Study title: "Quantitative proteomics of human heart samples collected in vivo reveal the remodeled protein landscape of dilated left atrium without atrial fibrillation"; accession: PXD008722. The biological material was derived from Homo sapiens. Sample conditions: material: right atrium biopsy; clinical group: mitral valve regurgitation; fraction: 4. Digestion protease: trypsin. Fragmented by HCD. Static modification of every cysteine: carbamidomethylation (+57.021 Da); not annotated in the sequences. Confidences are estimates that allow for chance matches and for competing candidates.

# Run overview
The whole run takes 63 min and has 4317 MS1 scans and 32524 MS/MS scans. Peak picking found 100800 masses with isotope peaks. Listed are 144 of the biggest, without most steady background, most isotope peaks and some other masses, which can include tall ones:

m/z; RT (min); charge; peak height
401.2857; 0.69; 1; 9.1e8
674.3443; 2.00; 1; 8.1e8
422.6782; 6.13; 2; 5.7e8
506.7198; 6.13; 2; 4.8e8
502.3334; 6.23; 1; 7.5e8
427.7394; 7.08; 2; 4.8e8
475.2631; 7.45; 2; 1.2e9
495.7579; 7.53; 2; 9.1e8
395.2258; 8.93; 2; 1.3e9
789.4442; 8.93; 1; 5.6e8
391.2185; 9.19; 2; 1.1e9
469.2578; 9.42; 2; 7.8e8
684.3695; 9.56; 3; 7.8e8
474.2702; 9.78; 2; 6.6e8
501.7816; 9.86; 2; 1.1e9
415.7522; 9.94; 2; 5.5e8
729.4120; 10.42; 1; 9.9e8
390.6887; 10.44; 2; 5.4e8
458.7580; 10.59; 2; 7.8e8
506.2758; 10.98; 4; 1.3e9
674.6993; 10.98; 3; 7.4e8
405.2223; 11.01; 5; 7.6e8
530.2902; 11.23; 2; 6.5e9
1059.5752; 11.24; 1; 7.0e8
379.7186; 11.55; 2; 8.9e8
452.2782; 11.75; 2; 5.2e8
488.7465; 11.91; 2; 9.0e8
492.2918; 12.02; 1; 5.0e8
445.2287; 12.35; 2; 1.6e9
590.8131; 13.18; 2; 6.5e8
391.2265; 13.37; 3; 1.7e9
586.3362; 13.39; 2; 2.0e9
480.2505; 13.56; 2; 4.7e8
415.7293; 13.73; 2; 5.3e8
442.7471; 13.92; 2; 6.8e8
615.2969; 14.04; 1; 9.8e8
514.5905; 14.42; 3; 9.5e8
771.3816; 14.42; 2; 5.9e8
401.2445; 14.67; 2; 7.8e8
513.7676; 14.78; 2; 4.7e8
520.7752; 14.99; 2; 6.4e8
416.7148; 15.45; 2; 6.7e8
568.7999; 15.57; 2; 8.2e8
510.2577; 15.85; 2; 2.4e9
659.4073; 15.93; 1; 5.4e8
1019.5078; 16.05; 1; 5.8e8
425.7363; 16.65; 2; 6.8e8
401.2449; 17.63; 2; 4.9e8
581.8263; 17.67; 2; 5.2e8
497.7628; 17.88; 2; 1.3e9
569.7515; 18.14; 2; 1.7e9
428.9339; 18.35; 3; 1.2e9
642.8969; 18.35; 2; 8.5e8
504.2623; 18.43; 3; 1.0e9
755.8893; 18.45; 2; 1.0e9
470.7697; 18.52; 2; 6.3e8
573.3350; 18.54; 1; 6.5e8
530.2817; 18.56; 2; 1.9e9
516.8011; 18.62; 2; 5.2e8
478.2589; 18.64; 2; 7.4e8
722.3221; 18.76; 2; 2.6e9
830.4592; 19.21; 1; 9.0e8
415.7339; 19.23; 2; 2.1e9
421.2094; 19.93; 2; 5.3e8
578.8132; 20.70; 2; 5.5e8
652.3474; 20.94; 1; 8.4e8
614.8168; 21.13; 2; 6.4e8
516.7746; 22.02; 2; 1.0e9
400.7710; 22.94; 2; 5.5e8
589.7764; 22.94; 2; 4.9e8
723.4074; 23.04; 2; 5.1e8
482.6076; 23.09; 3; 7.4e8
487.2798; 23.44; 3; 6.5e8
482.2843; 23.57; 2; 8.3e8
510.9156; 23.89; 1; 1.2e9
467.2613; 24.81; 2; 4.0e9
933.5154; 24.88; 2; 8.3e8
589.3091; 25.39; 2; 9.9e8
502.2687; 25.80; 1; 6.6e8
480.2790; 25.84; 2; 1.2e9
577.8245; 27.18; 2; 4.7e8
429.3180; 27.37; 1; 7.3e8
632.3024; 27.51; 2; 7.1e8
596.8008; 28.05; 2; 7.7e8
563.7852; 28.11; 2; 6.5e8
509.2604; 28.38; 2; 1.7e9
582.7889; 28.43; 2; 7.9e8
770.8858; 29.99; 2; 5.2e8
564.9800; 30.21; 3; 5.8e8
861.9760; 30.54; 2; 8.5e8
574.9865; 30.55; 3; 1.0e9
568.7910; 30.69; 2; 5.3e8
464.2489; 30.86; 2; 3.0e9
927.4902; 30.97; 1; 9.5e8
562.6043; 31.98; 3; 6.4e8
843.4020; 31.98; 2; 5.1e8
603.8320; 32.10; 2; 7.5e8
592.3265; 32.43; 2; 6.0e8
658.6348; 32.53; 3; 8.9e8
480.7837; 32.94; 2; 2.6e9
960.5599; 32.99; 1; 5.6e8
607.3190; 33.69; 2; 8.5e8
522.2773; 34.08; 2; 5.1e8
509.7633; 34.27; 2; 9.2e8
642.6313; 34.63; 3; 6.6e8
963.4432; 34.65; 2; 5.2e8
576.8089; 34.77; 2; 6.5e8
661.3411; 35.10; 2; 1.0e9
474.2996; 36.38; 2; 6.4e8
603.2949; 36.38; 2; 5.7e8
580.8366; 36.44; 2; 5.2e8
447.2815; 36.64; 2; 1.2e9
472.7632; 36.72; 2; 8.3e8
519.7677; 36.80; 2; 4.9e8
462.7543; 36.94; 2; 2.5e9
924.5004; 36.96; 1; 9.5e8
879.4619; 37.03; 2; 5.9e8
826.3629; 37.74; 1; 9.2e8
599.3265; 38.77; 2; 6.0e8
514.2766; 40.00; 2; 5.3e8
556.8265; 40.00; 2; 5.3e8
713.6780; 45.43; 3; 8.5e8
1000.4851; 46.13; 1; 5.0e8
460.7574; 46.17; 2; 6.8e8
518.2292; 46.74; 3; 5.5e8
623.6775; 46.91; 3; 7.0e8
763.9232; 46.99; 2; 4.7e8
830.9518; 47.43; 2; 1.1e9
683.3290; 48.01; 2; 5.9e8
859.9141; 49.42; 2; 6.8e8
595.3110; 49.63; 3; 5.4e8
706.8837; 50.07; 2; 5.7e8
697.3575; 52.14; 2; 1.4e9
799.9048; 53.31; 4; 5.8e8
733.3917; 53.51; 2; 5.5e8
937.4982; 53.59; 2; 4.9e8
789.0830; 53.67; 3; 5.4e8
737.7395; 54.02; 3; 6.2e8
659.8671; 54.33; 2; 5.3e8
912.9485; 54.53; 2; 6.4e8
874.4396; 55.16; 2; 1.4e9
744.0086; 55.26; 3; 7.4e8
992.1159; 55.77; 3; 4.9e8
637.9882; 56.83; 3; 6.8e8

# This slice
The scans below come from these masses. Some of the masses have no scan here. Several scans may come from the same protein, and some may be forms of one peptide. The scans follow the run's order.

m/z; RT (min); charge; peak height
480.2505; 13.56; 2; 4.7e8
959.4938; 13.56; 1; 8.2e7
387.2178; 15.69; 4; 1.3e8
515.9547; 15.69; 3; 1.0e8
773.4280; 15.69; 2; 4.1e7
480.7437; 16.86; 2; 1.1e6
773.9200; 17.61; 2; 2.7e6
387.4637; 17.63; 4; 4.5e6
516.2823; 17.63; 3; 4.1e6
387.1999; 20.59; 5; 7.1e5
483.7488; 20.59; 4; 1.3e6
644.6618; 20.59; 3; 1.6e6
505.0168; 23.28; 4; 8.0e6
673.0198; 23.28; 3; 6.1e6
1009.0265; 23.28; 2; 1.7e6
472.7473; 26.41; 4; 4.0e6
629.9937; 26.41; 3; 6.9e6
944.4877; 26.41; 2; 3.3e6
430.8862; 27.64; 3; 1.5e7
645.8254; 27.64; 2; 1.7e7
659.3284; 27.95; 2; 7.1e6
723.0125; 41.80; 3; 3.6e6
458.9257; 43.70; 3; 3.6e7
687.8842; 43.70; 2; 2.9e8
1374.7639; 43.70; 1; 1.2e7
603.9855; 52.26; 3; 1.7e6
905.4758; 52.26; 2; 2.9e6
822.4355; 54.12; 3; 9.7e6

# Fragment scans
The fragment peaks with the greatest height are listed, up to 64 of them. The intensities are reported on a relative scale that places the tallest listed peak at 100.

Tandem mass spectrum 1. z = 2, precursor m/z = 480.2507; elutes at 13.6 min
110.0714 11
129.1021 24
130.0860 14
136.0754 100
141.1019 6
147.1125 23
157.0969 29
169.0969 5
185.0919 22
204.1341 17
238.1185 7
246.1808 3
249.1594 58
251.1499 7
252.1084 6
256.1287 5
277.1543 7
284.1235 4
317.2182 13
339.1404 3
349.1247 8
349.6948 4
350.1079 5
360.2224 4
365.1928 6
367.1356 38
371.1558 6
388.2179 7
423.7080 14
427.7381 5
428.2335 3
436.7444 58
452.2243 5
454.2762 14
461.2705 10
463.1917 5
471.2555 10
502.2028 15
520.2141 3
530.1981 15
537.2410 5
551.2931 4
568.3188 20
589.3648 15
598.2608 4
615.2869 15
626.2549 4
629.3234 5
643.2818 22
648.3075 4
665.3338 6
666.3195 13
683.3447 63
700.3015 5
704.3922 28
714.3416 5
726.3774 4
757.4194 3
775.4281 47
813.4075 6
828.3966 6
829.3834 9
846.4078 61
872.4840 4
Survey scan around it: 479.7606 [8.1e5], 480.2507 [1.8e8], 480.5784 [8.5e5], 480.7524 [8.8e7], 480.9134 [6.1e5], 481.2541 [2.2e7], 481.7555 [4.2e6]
Peaks accounted for: 147.1125 y1, 204.1341 y2, 317.2182 y3, 454.2762 y4, 568.3188 y5, 683.3447 y6, 846.4078 y7, 423.7080 y7^2, 277.1543 b2, 643.2818 b5, 129.1021 y1-H2O, 130.0860 y1-NH3, 551.2931 y5-NH3, 665.3338 y6-H2O, 666.3195 y6-NH3, 828.3966 y7-H2O, 829.3834 y7-NH3, 626.2549 b5-NH3, 249.1594 a2, 615.2869 a5, 251.1499 int. HL, 252.1084 int. NH, 365.1928 int. NHL, 367.1356 int. DNH, 530.1981 int. YDNH, 110.0714 imm(H), 136.0754 imm(Y)
Candidate sequences:
#1 LYDNHLGK [99%]
From: Myosin-6 (MYH6, P13533)

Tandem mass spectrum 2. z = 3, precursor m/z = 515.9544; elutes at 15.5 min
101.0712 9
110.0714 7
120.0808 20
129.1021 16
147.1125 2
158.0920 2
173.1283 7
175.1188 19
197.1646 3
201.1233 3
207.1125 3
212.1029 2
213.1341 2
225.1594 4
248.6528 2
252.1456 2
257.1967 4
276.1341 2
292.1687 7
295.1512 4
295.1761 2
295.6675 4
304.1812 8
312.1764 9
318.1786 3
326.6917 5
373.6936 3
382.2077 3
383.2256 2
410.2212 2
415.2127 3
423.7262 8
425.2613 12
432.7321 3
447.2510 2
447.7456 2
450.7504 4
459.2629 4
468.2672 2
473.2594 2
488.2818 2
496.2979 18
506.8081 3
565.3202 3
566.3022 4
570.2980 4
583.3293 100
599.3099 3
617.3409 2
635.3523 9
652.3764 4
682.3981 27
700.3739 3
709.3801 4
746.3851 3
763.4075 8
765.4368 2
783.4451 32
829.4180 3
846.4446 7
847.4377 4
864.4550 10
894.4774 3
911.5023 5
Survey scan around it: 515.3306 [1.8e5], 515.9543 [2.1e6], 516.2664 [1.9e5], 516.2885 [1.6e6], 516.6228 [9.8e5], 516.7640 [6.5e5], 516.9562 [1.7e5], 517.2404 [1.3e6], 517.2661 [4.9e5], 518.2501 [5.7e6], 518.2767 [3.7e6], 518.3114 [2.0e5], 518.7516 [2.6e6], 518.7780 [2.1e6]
Peaks accounted for: 175.1188 y1, 312.1764 y2, 425.2613 y3, 213.1341 y3^2, 496.2979 y4, 248.6528 y4^2, 583.3293 y5, 292.1687 y5^2, 682.3981 y6, 783.4451 y7, 911.5023 y8, 709.3801 y13^2, 257.1967 b2, 129.1021 b2^2, 488.2818 b5, 635.3523 b6, 318.1786 b6^2, 763.4075 b7, 382.2077 b7^2, 864.4550 b8, 432.7321 b8^2, 158.0920 y1-NH3, 295.1512 y2-NH3, 565.3202 y5-H2O, 566.3022 y5-NH3, 765.4368 y7-H2O, 383.2256 y7-H2O^2, 894.4774 y8-NH3, 447.2510 y8-H2O^2, 447.7456 y8-NH3^2, 700.3739 y13-H2O^2, 617.3409 b6-H2O, 746.3851 b7-NH3, 373.6936 b7-NH3^2, 846.4446 b8-H2O, 423.7262 b8-H2O^2, 473.2594 b9-H2O^2, 173.1283 int. TV-CO, 201.1233 int. TV, 276.1341 int. FQ, 101.0712 imm(Q), 110.0714 imm(H), 120.0808 imm(F)
Candidate sequences:
#1 KKGSSFQTVSALHR [99%]
From: Myosin-6 (MYH6, P13533) (or a close relative)

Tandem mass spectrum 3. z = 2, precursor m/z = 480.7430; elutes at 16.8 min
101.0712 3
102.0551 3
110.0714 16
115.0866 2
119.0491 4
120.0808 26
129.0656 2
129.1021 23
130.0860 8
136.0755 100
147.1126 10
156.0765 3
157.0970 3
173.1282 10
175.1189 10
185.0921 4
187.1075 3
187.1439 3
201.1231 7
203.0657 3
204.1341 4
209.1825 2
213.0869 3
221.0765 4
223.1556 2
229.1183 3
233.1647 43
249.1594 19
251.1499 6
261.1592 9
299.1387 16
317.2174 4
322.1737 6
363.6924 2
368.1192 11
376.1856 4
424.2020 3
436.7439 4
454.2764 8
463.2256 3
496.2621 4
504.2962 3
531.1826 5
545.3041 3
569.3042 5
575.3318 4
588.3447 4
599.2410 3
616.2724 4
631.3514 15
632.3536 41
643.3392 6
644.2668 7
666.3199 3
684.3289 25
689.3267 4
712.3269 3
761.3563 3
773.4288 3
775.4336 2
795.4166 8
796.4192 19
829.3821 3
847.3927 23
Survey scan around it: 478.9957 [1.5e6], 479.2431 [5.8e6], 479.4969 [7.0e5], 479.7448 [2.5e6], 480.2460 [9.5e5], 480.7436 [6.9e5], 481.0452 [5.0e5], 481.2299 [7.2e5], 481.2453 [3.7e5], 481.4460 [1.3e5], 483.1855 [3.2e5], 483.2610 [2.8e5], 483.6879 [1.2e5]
Compared with scan 1, the neutral mass is about 0.98 Da heavier. Shared peaks include that scan's y1, y2, y3 and y4. Moved by the same mass, divided by the ion's charge: scan 1's b5 to 644.2668, y5 to 569.3042, y6 to 684.3289, y7 to 847.3927, y7^2 to 424.2020.
Peaks accounted for: 147.1126 y1, 204.1341 y2, 317.2174 y3, 454.2764 y4, 569.3042 y5, 684.3289 y6, 847.3927 y7, 424.2020 y7^2, 644.2668 b5, 129.1021 y1-H2O, 130.0860 y1-NH3, 187.1075 y2-NH3, 666.3199 y6-H2O, 829.3821 y7-H2O, 249.1594 a2, 616.2724 a5, 223.1556 int. HL-CO, 251.1499 int. HL, 368.1192 int. DN(deam)H, 531.1826 int. YDN(deam)H, 110.0714 imm(H), 136.0755 imm(Y)
Candidate sequences:
#1 LYDN(deam)HLGK [99%]
From: Myosin-6 (MYH6, P13533)

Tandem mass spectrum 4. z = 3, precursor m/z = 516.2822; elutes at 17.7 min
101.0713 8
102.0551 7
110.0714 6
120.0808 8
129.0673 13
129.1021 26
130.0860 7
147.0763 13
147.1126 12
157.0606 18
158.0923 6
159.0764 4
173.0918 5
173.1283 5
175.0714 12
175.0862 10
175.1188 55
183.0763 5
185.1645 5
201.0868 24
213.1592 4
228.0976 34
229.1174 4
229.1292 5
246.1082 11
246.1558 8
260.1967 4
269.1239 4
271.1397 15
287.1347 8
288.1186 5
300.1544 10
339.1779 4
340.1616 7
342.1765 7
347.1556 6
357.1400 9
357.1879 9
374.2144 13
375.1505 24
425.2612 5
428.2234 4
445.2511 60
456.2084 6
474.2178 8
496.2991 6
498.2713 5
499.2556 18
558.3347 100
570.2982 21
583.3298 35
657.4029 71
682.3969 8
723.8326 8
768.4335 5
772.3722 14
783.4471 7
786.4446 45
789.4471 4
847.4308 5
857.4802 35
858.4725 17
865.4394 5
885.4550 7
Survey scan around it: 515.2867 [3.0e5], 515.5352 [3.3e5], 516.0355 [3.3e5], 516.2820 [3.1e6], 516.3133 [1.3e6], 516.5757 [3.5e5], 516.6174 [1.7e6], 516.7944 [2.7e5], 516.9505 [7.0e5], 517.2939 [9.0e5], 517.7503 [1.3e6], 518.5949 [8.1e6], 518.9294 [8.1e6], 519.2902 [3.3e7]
Compared with scan 2, the neutral mass is about 0.98 Da heavier. The peaks in common include scan 2's b2^2, y1, y3, y4, y5, y6 and y7. Moved by the same mass: that scan's b8 to 865.4394.
Peaks accounted for: 175.1188 y1, 425.2612 y3, 496.2991 y4, 583.3298 y5, 682.3969 y6, 783.4471 y7, 129.1021 b2^2, 865.4394 b8, 158.0923 y1-NH3, 847.4308 b8-H2O, 110.0714 imm(H), 120.0808 imm(F)
Candidate sequences:
#1 KKGSSFQ(deam)TVSALHR [90%]
From: Myosin-6 (MYH6, P13533) (or a close relative)

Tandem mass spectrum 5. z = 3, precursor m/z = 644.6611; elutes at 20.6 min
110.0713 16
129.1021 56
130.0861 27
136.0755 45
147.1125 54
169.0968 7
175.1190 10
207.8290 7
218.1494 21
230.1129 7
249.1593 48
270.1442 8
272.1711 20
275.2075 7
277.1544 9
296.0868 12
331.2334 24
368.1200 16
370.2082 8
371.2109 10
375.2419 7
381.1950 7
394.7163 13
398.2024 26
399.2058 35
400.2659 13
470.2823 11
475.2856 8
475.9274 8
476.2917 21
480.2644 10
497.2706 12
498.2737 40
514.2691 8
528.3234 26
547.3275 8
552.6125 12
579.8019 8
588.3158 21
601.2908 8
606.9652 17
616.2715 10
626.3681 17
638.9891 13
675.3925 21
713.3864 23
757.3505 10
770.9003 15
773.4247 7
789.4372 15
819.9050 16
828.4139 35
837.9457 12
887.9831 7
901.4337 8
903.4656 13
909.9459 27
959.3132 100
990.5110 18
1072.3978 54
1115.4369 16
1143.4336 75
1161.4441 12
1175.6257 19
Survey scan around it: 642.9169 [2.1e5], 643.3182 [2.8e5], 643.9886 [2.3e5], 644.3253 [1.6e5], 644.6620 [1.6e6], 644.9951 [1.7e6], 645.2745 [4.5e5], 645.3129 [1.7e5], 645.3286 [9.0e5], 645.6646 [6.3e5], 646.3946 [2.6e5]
Peaks accounted for: 175.1190 y1, 272.1711 y2, 400.2659 y3, 528.3234 y4, 675.3925 y5, 789.4372 y6, 990.5110 y8, 1175.6257 y10, 588.3158 y10^2, 713.3864 y12^2, 770.9003 y13^2, 514.2691 y13^3, 828.4139 y14^2, 552.6125 y14^3, 909.9459 y15^2, 606.9652 y15^3, 277.1544 b2, 757.3505 b6, 579.8019 y10-NH3^2, 819.9050 y14-NH3^2, 901.4337 y15-NH3^2, 249.1593 a2, 638.9891 parent-NH3^3, 368.1200 int. DN(deam)H, 110.0713 imm(H), 136.0755 imm(Y)
Candidate sequences:
#1 LYDN(deam)HLGKSNNFQKPR [99%]
From: Myosin-6 (MYH6, P13533)

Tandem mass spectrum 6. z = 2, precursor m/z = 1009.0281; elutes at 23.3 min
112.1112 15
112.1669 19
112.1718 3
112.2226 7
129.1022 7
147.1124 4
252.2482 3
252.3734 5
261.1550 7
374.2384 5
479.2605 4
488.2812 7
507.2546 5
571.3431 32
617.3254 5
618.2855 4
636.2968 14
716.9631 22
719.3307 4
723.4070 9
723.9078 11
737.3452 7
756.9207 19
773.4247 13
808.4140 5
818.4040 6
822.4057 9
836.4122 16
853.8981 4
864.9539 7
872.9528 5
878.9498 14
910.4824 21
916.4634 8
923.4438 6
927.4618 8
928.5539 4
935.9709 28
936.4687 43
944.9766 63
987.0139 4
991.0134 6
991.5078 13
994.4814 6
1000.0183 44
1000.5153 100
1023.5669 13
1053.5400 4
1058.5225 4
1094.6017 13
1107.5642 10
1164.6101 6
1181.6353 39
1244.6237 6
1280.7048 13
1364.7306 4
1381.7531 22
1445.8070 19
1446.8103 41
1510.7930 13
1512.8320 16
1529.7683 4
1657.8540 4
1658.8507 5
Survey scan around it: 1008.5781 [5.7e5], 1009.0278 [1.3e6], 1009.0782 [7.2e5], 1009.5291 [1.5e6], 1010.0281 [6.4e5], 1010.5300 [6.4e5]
Peaks accounted for: 147.1124 y1, 261.1550 y2, 374.2384 y3, 488.2812 y4, 617.3254 y5, 773.4247 y6, 910.4824 y7, 1023.5669 y8, 1094.6017 y9, 1181.6353 y10, 1280.7048 y11, 1381.7531 y12, 1510.7930 y13, 1657.8540 y14, 872.9528 y15^2, 916.4634 y16^2, 944.9766 y17^2, 507.2546 b5, 636.2968 b6, 737.3452 b7, 836.4122 b8, 923.4438 b9, 994.4814 b10, 1107.5642 b11, 1244.6237 b12, 1529.7683 b14, 822.4057 b15^2, 878.9498 b16^2, 935.9709 b17^2, 129.1022 y1-H2O, 1164.6101 y10-NH3, 1364.7306 y12-NH3, 936.4687 y17-NH3^2, 618.2855 b6-H2O, 719.3307 b7-H2O, 818.4040 b8-H2O, 927.4618 b17-NH3^2, 479.2605 a5, 808.4140 a8, 1000.0183 parent-H2O^2, 1000.5153 parent-NH3^2, 1658.8507 y14 isotope
Candidate sequences:
#1 KGSSFQ(deam)TVSALHRENLNK [99%]
From: Myosin-6 (MYH6, P13533) (or a close relative)

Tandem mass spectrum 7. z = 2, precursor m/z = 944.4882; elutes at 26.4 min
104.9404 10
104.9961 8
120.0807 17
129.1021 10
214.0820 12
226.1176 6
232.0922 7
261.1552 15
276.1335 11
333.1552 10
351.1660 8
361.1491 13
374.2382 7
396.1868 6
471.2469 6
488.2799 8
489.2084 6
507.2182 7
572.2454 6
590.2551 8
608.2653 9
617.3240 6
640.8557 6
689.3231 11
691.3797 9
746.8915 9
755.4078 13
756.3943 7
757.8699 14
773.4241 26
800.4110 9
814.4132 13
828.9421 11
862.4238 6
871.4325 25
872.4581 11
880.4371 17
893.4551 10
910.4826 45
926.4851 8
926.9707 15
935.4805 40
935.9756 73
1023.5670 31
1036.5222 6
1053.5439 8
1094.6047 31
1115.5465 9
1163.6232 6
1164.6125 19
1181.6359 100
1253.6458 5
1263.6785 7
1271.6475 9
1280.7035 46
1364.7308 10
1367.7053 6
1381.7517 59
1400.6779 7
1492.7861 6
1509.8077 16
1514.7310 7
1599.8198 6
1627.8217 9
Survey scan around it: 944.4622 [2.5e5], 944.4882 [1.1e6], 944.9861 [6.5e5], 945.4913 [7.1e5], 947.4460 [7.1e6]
Relative to scan 6, the neutral mass is about 129.08 Da lighter. Recurring here: that scan's y5, y6, y7, y8, y9, y10, y11 and y12. Shifted by that mass, divided by the ion's charge: that scan's b6 to 507.2182 (b5 here), b7 to 608.2653 (b6 here), b12 to 1115.5465 (b11 here), b14 to 1400.6779 (b13 here), b15^2 to 757.8699 (b14^2 here).
Peaks accounted for: 261.1552 y2, 374.2382 y3, 488.2799 y4, 617.3240 y5, 773.4241 y6, 910.4826 y7, 1023.5670 y8, 1094.6047 y9, 1181.6359 y10, 1280.7035 y11, 640.8557 y11^2, 1381.7517 y12, 691.3797 y12^2, 1509.8077 y13, 755.4078 y13^2, 828.9421 y14^2, 872.4581 y15^2, 232.0922 b3, 507.2182 b5, 608.2653 b6, 1115.5465 b11, 1271.6475 b12, 1400.6779 b13, 1514.7310 b14, 757.8699 b14^2, 1627.8217 b15, 814.4132 b15^2, 871.4325 b16^2, 129.1021 y1-H2O, 756.3943 y6-NH3, 893.4551 y7-NH3, 1163.6232 y10-H2O, 1164.6125 y10-NH3, 1263.6785 y11-NH3, 1364.7308 y12-NH3, 1492.7861 y13-NH3, 746.8915 y13-NH3^2, 214.0820 b3-H2O, 361.1491 b4-H2O, 489.2084 b5-H2O, 590.2551 b6-H2O, 689.3231 b7-H2O, 1253.6458 b12-H2O, 862.4238 b16-H2O^2, 1599.8198 a15, 935.4805 parent-H2O^2, 935.9756 parent-NH3^2, 276.1335 int. FQ, 120.0807 imm(F)
Candidate sequences:
#1 GSSFQTVSALHRENLNK [99%]
From: Myosin-6 (MYH6, P13533) (or a close relative)

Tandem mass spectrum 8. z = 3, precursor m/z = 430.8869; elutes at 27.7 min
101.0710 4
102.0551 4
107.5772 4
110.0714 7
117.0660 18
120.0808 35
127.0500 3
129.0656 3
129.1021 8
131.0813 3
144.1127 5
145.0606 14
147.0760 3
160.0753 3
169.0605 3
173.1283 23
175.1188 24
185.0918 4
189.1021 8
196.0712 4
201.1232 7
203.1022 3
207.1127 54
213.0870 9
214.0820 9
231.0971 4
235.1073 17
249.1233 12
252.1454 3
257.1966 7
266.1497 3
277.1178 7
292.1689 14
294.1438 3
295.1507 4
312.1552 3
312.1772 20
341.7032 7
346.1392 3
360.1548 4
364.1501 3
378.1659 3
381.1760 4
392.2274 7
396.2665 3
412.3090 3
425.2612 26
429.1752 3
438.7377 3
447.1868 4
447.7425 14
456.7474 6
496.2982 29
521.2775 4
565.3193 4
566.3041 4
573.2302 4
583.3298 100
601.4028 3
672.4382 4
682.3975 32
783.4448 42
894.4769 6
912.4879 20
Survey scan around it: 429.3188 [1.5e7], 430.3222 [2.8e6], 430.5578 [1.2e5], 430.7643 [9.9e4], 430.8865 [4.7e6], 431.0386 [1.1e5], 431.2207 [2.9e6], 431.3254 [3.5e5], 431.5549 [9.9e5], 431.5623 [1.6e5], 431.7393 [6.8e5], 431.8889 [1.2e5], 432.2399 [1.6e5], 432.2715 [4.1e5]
Relative to scan 4, this peptide measures about 256.19 Da lighter. The peaks in common include that scan's y1, y3, y4, y5, y6 and y7.
Peaks accounted for: 175.1188 y1, 312.1772 y2, 425.2612 y3, 496.2982 y4, 583.3298 y5, 292.1689 y5^2, 682.3975 y6, 341.7032 y6^2, 783.4448 y7, 392.2274 y7^2, 912.4879 y8, 456.7474 y8^2, 145.0606 b2, 295.1507 y2-NH3, 565.3193 y5-H2O, 566.3041 y5-NH3, 894.4769 y8-H2O, 447.7425 y8-H2O^2, 521.2775 y9-H2O^2, 127.0500 b2-H2O, 214.0820 b3-H2O, 117.0660 a2, 173.1283 int. TV-CO, 201.1232 int. TV, 203.1022 int. Q(deam)T-CO, 207.1127 int. SF-CO, 213.0870 int. Q(deam)T-H2O, 231.0971 int. Q(deam)T, 235.1073 int. SF, 249.1233 int. FQ(deam)-CO, 277.1178 int. FQ(deam), 346.1392 int. SFQ(deam)-H2O, 360.1548 int. FQ(deam)T-H2O, 364.1501 int. SFQ(deam), 378.1659 int. FQ(deam)T, 110.0714 imm(H), 120.0808 imm(F)
Candidate sequences:
#1 GSSFQ(deam)TVSALHR [99%]
From: Myosin-6 (MYH6, P13533) (or a close relative)

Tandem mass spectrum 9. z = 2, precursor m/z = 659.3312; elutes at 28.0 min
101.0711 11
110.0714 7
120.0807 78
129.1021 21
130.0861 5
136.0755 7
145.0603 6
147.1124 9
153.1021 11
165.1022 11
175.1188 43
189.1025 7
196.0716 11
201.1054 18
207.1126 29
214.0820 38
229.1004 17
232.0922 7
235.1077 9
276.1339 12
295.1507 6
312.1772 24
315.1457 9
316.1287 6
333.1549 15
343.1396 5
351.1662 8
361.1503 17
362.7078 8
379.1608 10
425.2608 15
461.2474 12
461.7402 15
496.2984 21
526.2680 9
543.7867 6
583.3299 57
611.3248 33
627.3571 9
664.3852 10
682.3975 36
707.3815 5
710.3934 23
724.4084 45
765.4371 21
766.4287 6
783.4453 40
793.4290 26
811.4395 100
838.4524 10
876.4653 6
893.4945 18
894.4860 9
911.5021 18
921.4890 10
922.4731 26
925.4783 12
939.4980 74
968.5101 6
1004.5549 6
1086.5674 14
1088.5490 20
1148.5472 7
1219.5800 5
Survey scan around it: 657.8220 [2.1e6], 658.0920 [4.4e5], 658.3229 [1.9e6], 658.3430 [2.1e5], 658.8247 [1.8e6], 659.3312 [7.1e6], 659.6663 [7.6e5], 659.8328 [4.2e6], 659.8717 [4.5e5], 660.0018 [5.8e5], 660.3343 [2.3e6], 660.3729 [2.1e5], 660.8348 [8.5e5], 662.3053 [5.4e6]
Compared with scan 8, this peptide measures about 27.01 Da heavier. Recurring here: that scan's b2, y1, y2, y3, y4, y5 and y6. Shifted by that mass: scan 8's y8 to 939.4980.
Peaks accounted for: 175.1188 y1, 312.1772 y2, 425.2608 y3, 496.2984 y4, 583.3299 y5, 682.3975 y6, 811.4395 y7, 939.4980 y8, 1086.5674 y9, 543.7867 y9^2, 145.0603 b2, 232.0922 b3, 379.1608 b4, 295.1507 y2-NH3, 664.3852 y6-H2O, 793.4290 y7-H2O, 921.4890 y8-H2O, 922.4731 y8-NH3, 461.2474 y8-H2O^2, 461.7402 y8-NH3^2, 214.0820 b3-H2O, 361.1503 b4-H2O, 351.1662 a4, 207.1126 int. SF-CO, 235.1077 int. SF, 276.1339 int. FQ, 101.0711 imm(Q), 110.0714 imm(H), 120.0807 imm(F)
Candidate sequences:
#1 GSSFQT(fo)VSALHR [65%]
#2 GSSFQTVS(fo)ALHR [20%]
Localization is not certain.
From: Myosin-6 (MYH6, P13533) (or a close relative)

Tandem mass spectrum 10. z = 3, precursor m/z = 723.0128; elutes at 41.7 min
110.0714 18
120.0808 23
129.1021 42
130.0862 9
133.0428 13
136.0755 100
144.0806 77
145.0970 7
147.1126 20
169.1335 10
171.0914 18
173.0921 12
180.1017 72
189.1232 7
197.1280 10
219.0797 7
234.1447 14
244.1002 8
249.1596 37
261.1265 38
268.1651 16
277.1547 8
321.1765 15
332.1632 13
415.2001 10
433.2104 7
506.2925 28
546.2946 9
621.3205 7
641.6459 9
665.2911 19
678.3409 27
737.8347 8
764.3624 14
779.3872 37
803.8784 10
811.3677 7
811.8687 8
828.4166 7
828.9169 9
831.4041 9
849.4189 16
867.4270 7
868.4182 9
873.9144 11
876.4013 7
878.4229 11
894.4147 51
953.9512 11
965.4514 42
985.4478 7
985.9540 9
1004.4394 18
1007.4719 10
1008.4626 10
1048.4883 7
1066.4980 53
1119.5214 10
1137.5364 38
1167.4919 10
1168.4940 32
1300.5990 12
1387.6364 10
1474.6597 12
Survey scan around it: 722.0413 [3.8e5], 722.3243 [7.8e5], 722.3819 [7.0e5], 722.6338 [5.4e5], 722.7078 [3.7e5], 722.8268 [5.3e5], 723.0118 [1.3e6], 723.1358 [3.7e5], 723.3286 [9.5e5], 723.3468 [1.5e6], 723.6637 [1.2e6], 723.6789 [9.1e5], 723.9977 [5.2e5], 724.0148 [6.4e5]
Peaks accounted for: 147.1126 y1, 234.1447 y2, 506.2925 y5, 621.3205 y6, 678.3409 y7, 779.3872 y8, 894.4147 y9, 965.4514 y10, 1066.4980 y11, 1137.5364 y12, 1300.5990 y13, 1387.6364 y14, 1474.6597 y15, 737.8347 y15^2, 811.3677 y16^2, 953.9512 y19^2, 261.1265 b2, 332.1632 b3, 433.2104 b4, 546.2946 b5, 867.4270 b8, 129.1021 y1-H2O, 130.0862 y1-NH3, 876.4013 y9-H2O, 1048.4883 y11-H2O, 1119.5214 y12-H2O, 197.1280 b2-CH4SO, 268.1651 b3-CH4SO, 415.2001 b4-H2O, 849.4189 b8-H2O, 145.0970 int. AT-CO, 173.0921 int. AT, 219.0797 int. M(ox)A, 120.0808 imm(F), 136.0755 imm(Y), 811.8687 y16^2 isotope
Candidate sequences:
#1 LM(ox)ATLFSSYATADTGDSGKSK [99%]
From: Myosin-6 (MYH6, P13533)

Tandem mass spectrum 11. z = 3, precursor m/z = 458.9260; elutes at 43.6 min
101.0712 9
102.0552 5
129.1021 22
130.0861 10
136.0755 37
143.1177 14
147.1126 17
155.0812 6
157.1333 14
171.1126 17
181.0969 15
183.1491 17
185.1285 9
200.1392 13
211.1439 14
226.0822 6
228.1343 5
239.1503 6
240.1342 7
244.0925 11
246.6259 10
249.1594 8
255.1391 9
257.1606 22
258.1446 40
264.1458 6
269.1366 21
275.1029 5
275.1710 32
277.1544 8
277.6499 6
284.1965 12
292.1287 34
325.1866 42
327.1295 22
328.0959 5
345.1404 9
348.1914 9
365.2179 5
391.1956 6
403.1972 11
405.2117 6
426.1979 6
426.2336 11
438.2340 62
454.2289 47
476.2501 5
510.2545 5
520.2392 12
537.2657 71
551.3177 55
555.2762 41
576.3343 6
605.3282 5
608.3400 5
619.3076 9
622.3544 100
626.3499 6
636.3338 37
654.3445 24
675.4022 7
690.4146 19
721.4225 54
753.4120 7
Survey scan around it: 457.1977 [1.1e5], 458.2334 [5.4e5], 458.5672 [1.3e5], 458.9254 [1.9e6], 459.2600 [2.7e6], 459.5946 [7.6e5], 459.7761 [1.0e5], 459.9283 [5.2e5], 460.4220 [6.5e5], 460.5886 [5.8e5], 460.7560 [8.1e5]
Peaks accounted for: 147.1126 y1, 275.1710 y2, 438.2340 y3, 551.3177 y4, 622.3544 y5, 721.4225 y6, 211.1439 b2, 325.1866 b3, 454.2289 b4, 555.2762 b5, 654.3445 b6, 753.4120 b7, 129.1021 y1-H2O, 130.0861 y1-NH3, 257.1606 y2-H2O, 258.1446 y2-NH3, 605.3282 y5-NH3, 537.2657 b5-H2O, 636.3338 b6-H2O, 183.1491 a2, 426.2336 a4, 626.3499 a6, 143.1177 int. VA-CO, 157.1333 int. AL-CO, 171.1126 int. VA, 185.1285 int. AL, 200.1392 int. LN-CO, 226.0822 int. NE-H2O, 228.1343 int. LN, 244.0925 int. NE, 249.1594 int. LY-CO, 277.1544 int. LY, 284.1965 int. VAL, 292.1287 int. YQ, 327.1295 int. NET-H2O, 345.1404 int. NET, 348.1914 int. ALY, 405.2117 int. LYQ, 476.2501 int. ALYQ, 101.0712 imm(Q), 102.0552 imm(E), 136.0755 imm(Y)
Candidate sequences:
#1 PLNETVVALYQK [99%]
From: Myosin-6 (MYH6, P13533)

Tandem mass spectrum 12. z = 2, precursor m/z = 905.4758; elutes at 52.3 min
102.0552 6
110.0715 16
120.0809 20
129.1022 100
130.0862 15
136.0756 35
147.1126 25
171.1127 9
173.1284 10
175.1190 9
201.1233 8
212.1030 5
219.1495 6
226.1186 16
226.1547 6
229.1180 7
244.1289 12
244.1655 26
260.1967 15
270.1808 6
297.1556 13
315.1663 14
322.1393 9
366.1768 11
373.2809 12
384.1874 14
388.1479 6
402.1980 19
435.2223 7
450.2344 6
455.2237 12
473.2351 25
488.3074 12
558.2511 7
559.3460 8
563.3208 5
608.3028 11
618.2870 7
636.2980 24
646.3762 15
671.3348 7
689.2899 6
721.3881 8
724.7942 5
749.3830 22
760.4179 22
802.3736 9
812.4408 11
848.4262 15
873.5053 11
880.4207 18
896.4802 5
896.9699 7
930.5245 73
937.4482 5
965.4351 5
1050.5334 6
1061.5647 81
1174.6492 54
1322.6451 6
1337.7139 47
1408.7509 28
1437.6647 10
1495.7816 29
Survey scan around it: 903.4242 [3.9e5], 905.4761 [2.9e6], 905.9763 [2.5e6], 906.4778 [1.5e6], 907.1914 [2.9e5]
Peaks accounted for: 147.1126 y1, 260.1967 y2, 373.2809 y3, 488.3074 y4, 559.3460 y5, 646.3762 y6, 760.4179 y7, 873.5053 y8, 930.5245 y9, 1061.5647 y10, 1174.6492 y11, 1337.7139 y12, 1408.7509 y13, 1495.7816 y14, 812.4408 y15^2, 315.1663 b3, 402.1980 b4, 473.2351 b5, 636.2980 b6, 749.3830 b7, 880.4207 b8, 937.4482 b9, 1050.5334 b10, 1322.6451 b13, 1437.6647 b14, 129.1022 y1-H2O, 130.0862 y1-NH3, 297.1556 b3-H2O, 384.1874 b4-H2O, 455.2237 b5-H2O, 618.2870 b6-H2O, 608.3028 a6, 721.3881 a7, 171.1127 int. GL, 201.1233 int. DL-CO, 229.1180 int. DL, 244.1289 int. DK, 322.1393 int. SAY, 388.1479 int. NSAD, 435.2223 int. SAYL, 450.2344 int. KSAY, 136.0756 imm(Y)
Candidate sequences:
#1 ADKSAYLMGLNSADLLK [99%]
From: Myosin-6 (MYH6, P13533) (or a close relative)

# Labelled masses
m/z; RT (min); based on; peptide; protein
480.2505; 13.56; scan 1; LYDNHLGK; MYH6
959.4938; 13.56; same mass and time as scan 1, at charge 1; LYDNHLGK; MYH6
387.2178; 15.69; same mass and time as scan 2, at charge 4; KKGSSFQTVSALHR; MYH6 (or a close relative)
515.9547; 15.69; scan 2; KKGSSFQTVSALHR; MYH6 (or a close relative)
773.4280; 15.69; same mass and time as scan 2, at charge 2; KKGSSFQTVSALHR; MYH6 (or a close relative)
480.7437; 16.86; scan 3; LYDN(deam)HLGK; MYH6
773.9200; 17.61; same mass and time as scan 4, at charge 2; KKGSSFQ(deam)TVSALHR; MYH6 (or a close relative)
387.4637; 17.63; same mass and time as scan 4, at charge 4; KKGSSFQ(deam)TVSALHR; MYH6 (or a close relative)
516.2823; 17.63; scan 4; KKGSSFQ(deam)TVSALHR; MYH6 (or a close relative)
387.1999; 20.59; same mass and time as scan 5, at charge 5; LYDN(deam)HLGKSNNFQKPR; MYH6
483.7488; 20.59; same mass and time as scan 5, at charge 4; LYDN(deam)HLGKSNNFQKPR; MYH6
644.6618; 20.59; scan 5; LYDN(deam)HLGKSNNFQKPR; MYH6
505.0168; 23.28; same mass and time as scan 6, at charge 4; KGSSFQ(deam)TVSALHRENLNK; MYH6 (or a close relative)
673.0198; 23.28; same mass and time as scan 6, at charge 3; KGSSFQ(deam)TVSALHRENLNK; MYH6 (or a close relative)
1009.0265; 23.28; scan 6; KGSSFQ(deam)TVSALHRENLNK; MYH6 (or a close relative)
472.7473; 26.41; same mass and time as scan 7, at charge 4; GSSFQTVSALHRENLNK; MYH6 (or a close relative)
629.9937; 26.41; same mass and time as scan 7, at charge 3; GSSFQTVSALHRENLNK; MYH6 (or a close relative)
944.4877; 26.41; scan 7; GSSFQTVSALHRENLNK; MYH6 (or a close relative)
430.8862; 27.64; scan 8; GSSFQ(deam)TVSALHR; MYH6 (or a close relative)
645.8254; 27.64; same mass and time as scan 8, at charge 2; GSSFQ(deam)TVSALHR; MYH6 (or a close relative)
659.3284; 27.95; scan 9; GSSFQT(fo)VSALHR (site uncertain); MYH6 (or a close relative)
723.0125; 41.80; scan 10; LM(ox)ATLFSSYATADTGDSGKSK; MYH6
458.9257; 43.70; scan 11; PLNETVVALYQK; MYH6
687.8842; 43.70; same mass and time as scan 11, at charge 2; PLNETVVALYQK; MYH6
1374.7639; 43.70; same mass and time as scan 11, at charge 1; PLNETVVALYQK; MYH6
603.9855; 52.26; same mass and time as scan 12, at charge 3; ADKSAYLMGLNSADLLK; MYH6 (or a close relative)
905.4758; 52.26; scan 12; ADKSAYLMGLNSADLLK; MYH6 (or a close relative)
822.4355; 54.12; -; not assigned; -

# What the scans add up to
- Scans 1, 2, 3, 4, 5, 6, 7, 8, 9, 10, 11 and 12: 9 peptides of Myosin-6 (MYH6, P13533). These scans cover residues 382-398, 553-568, 601-612, 617-637 and 641-659 of its 1939 residues. 5 of the peptides could also come from a close relative.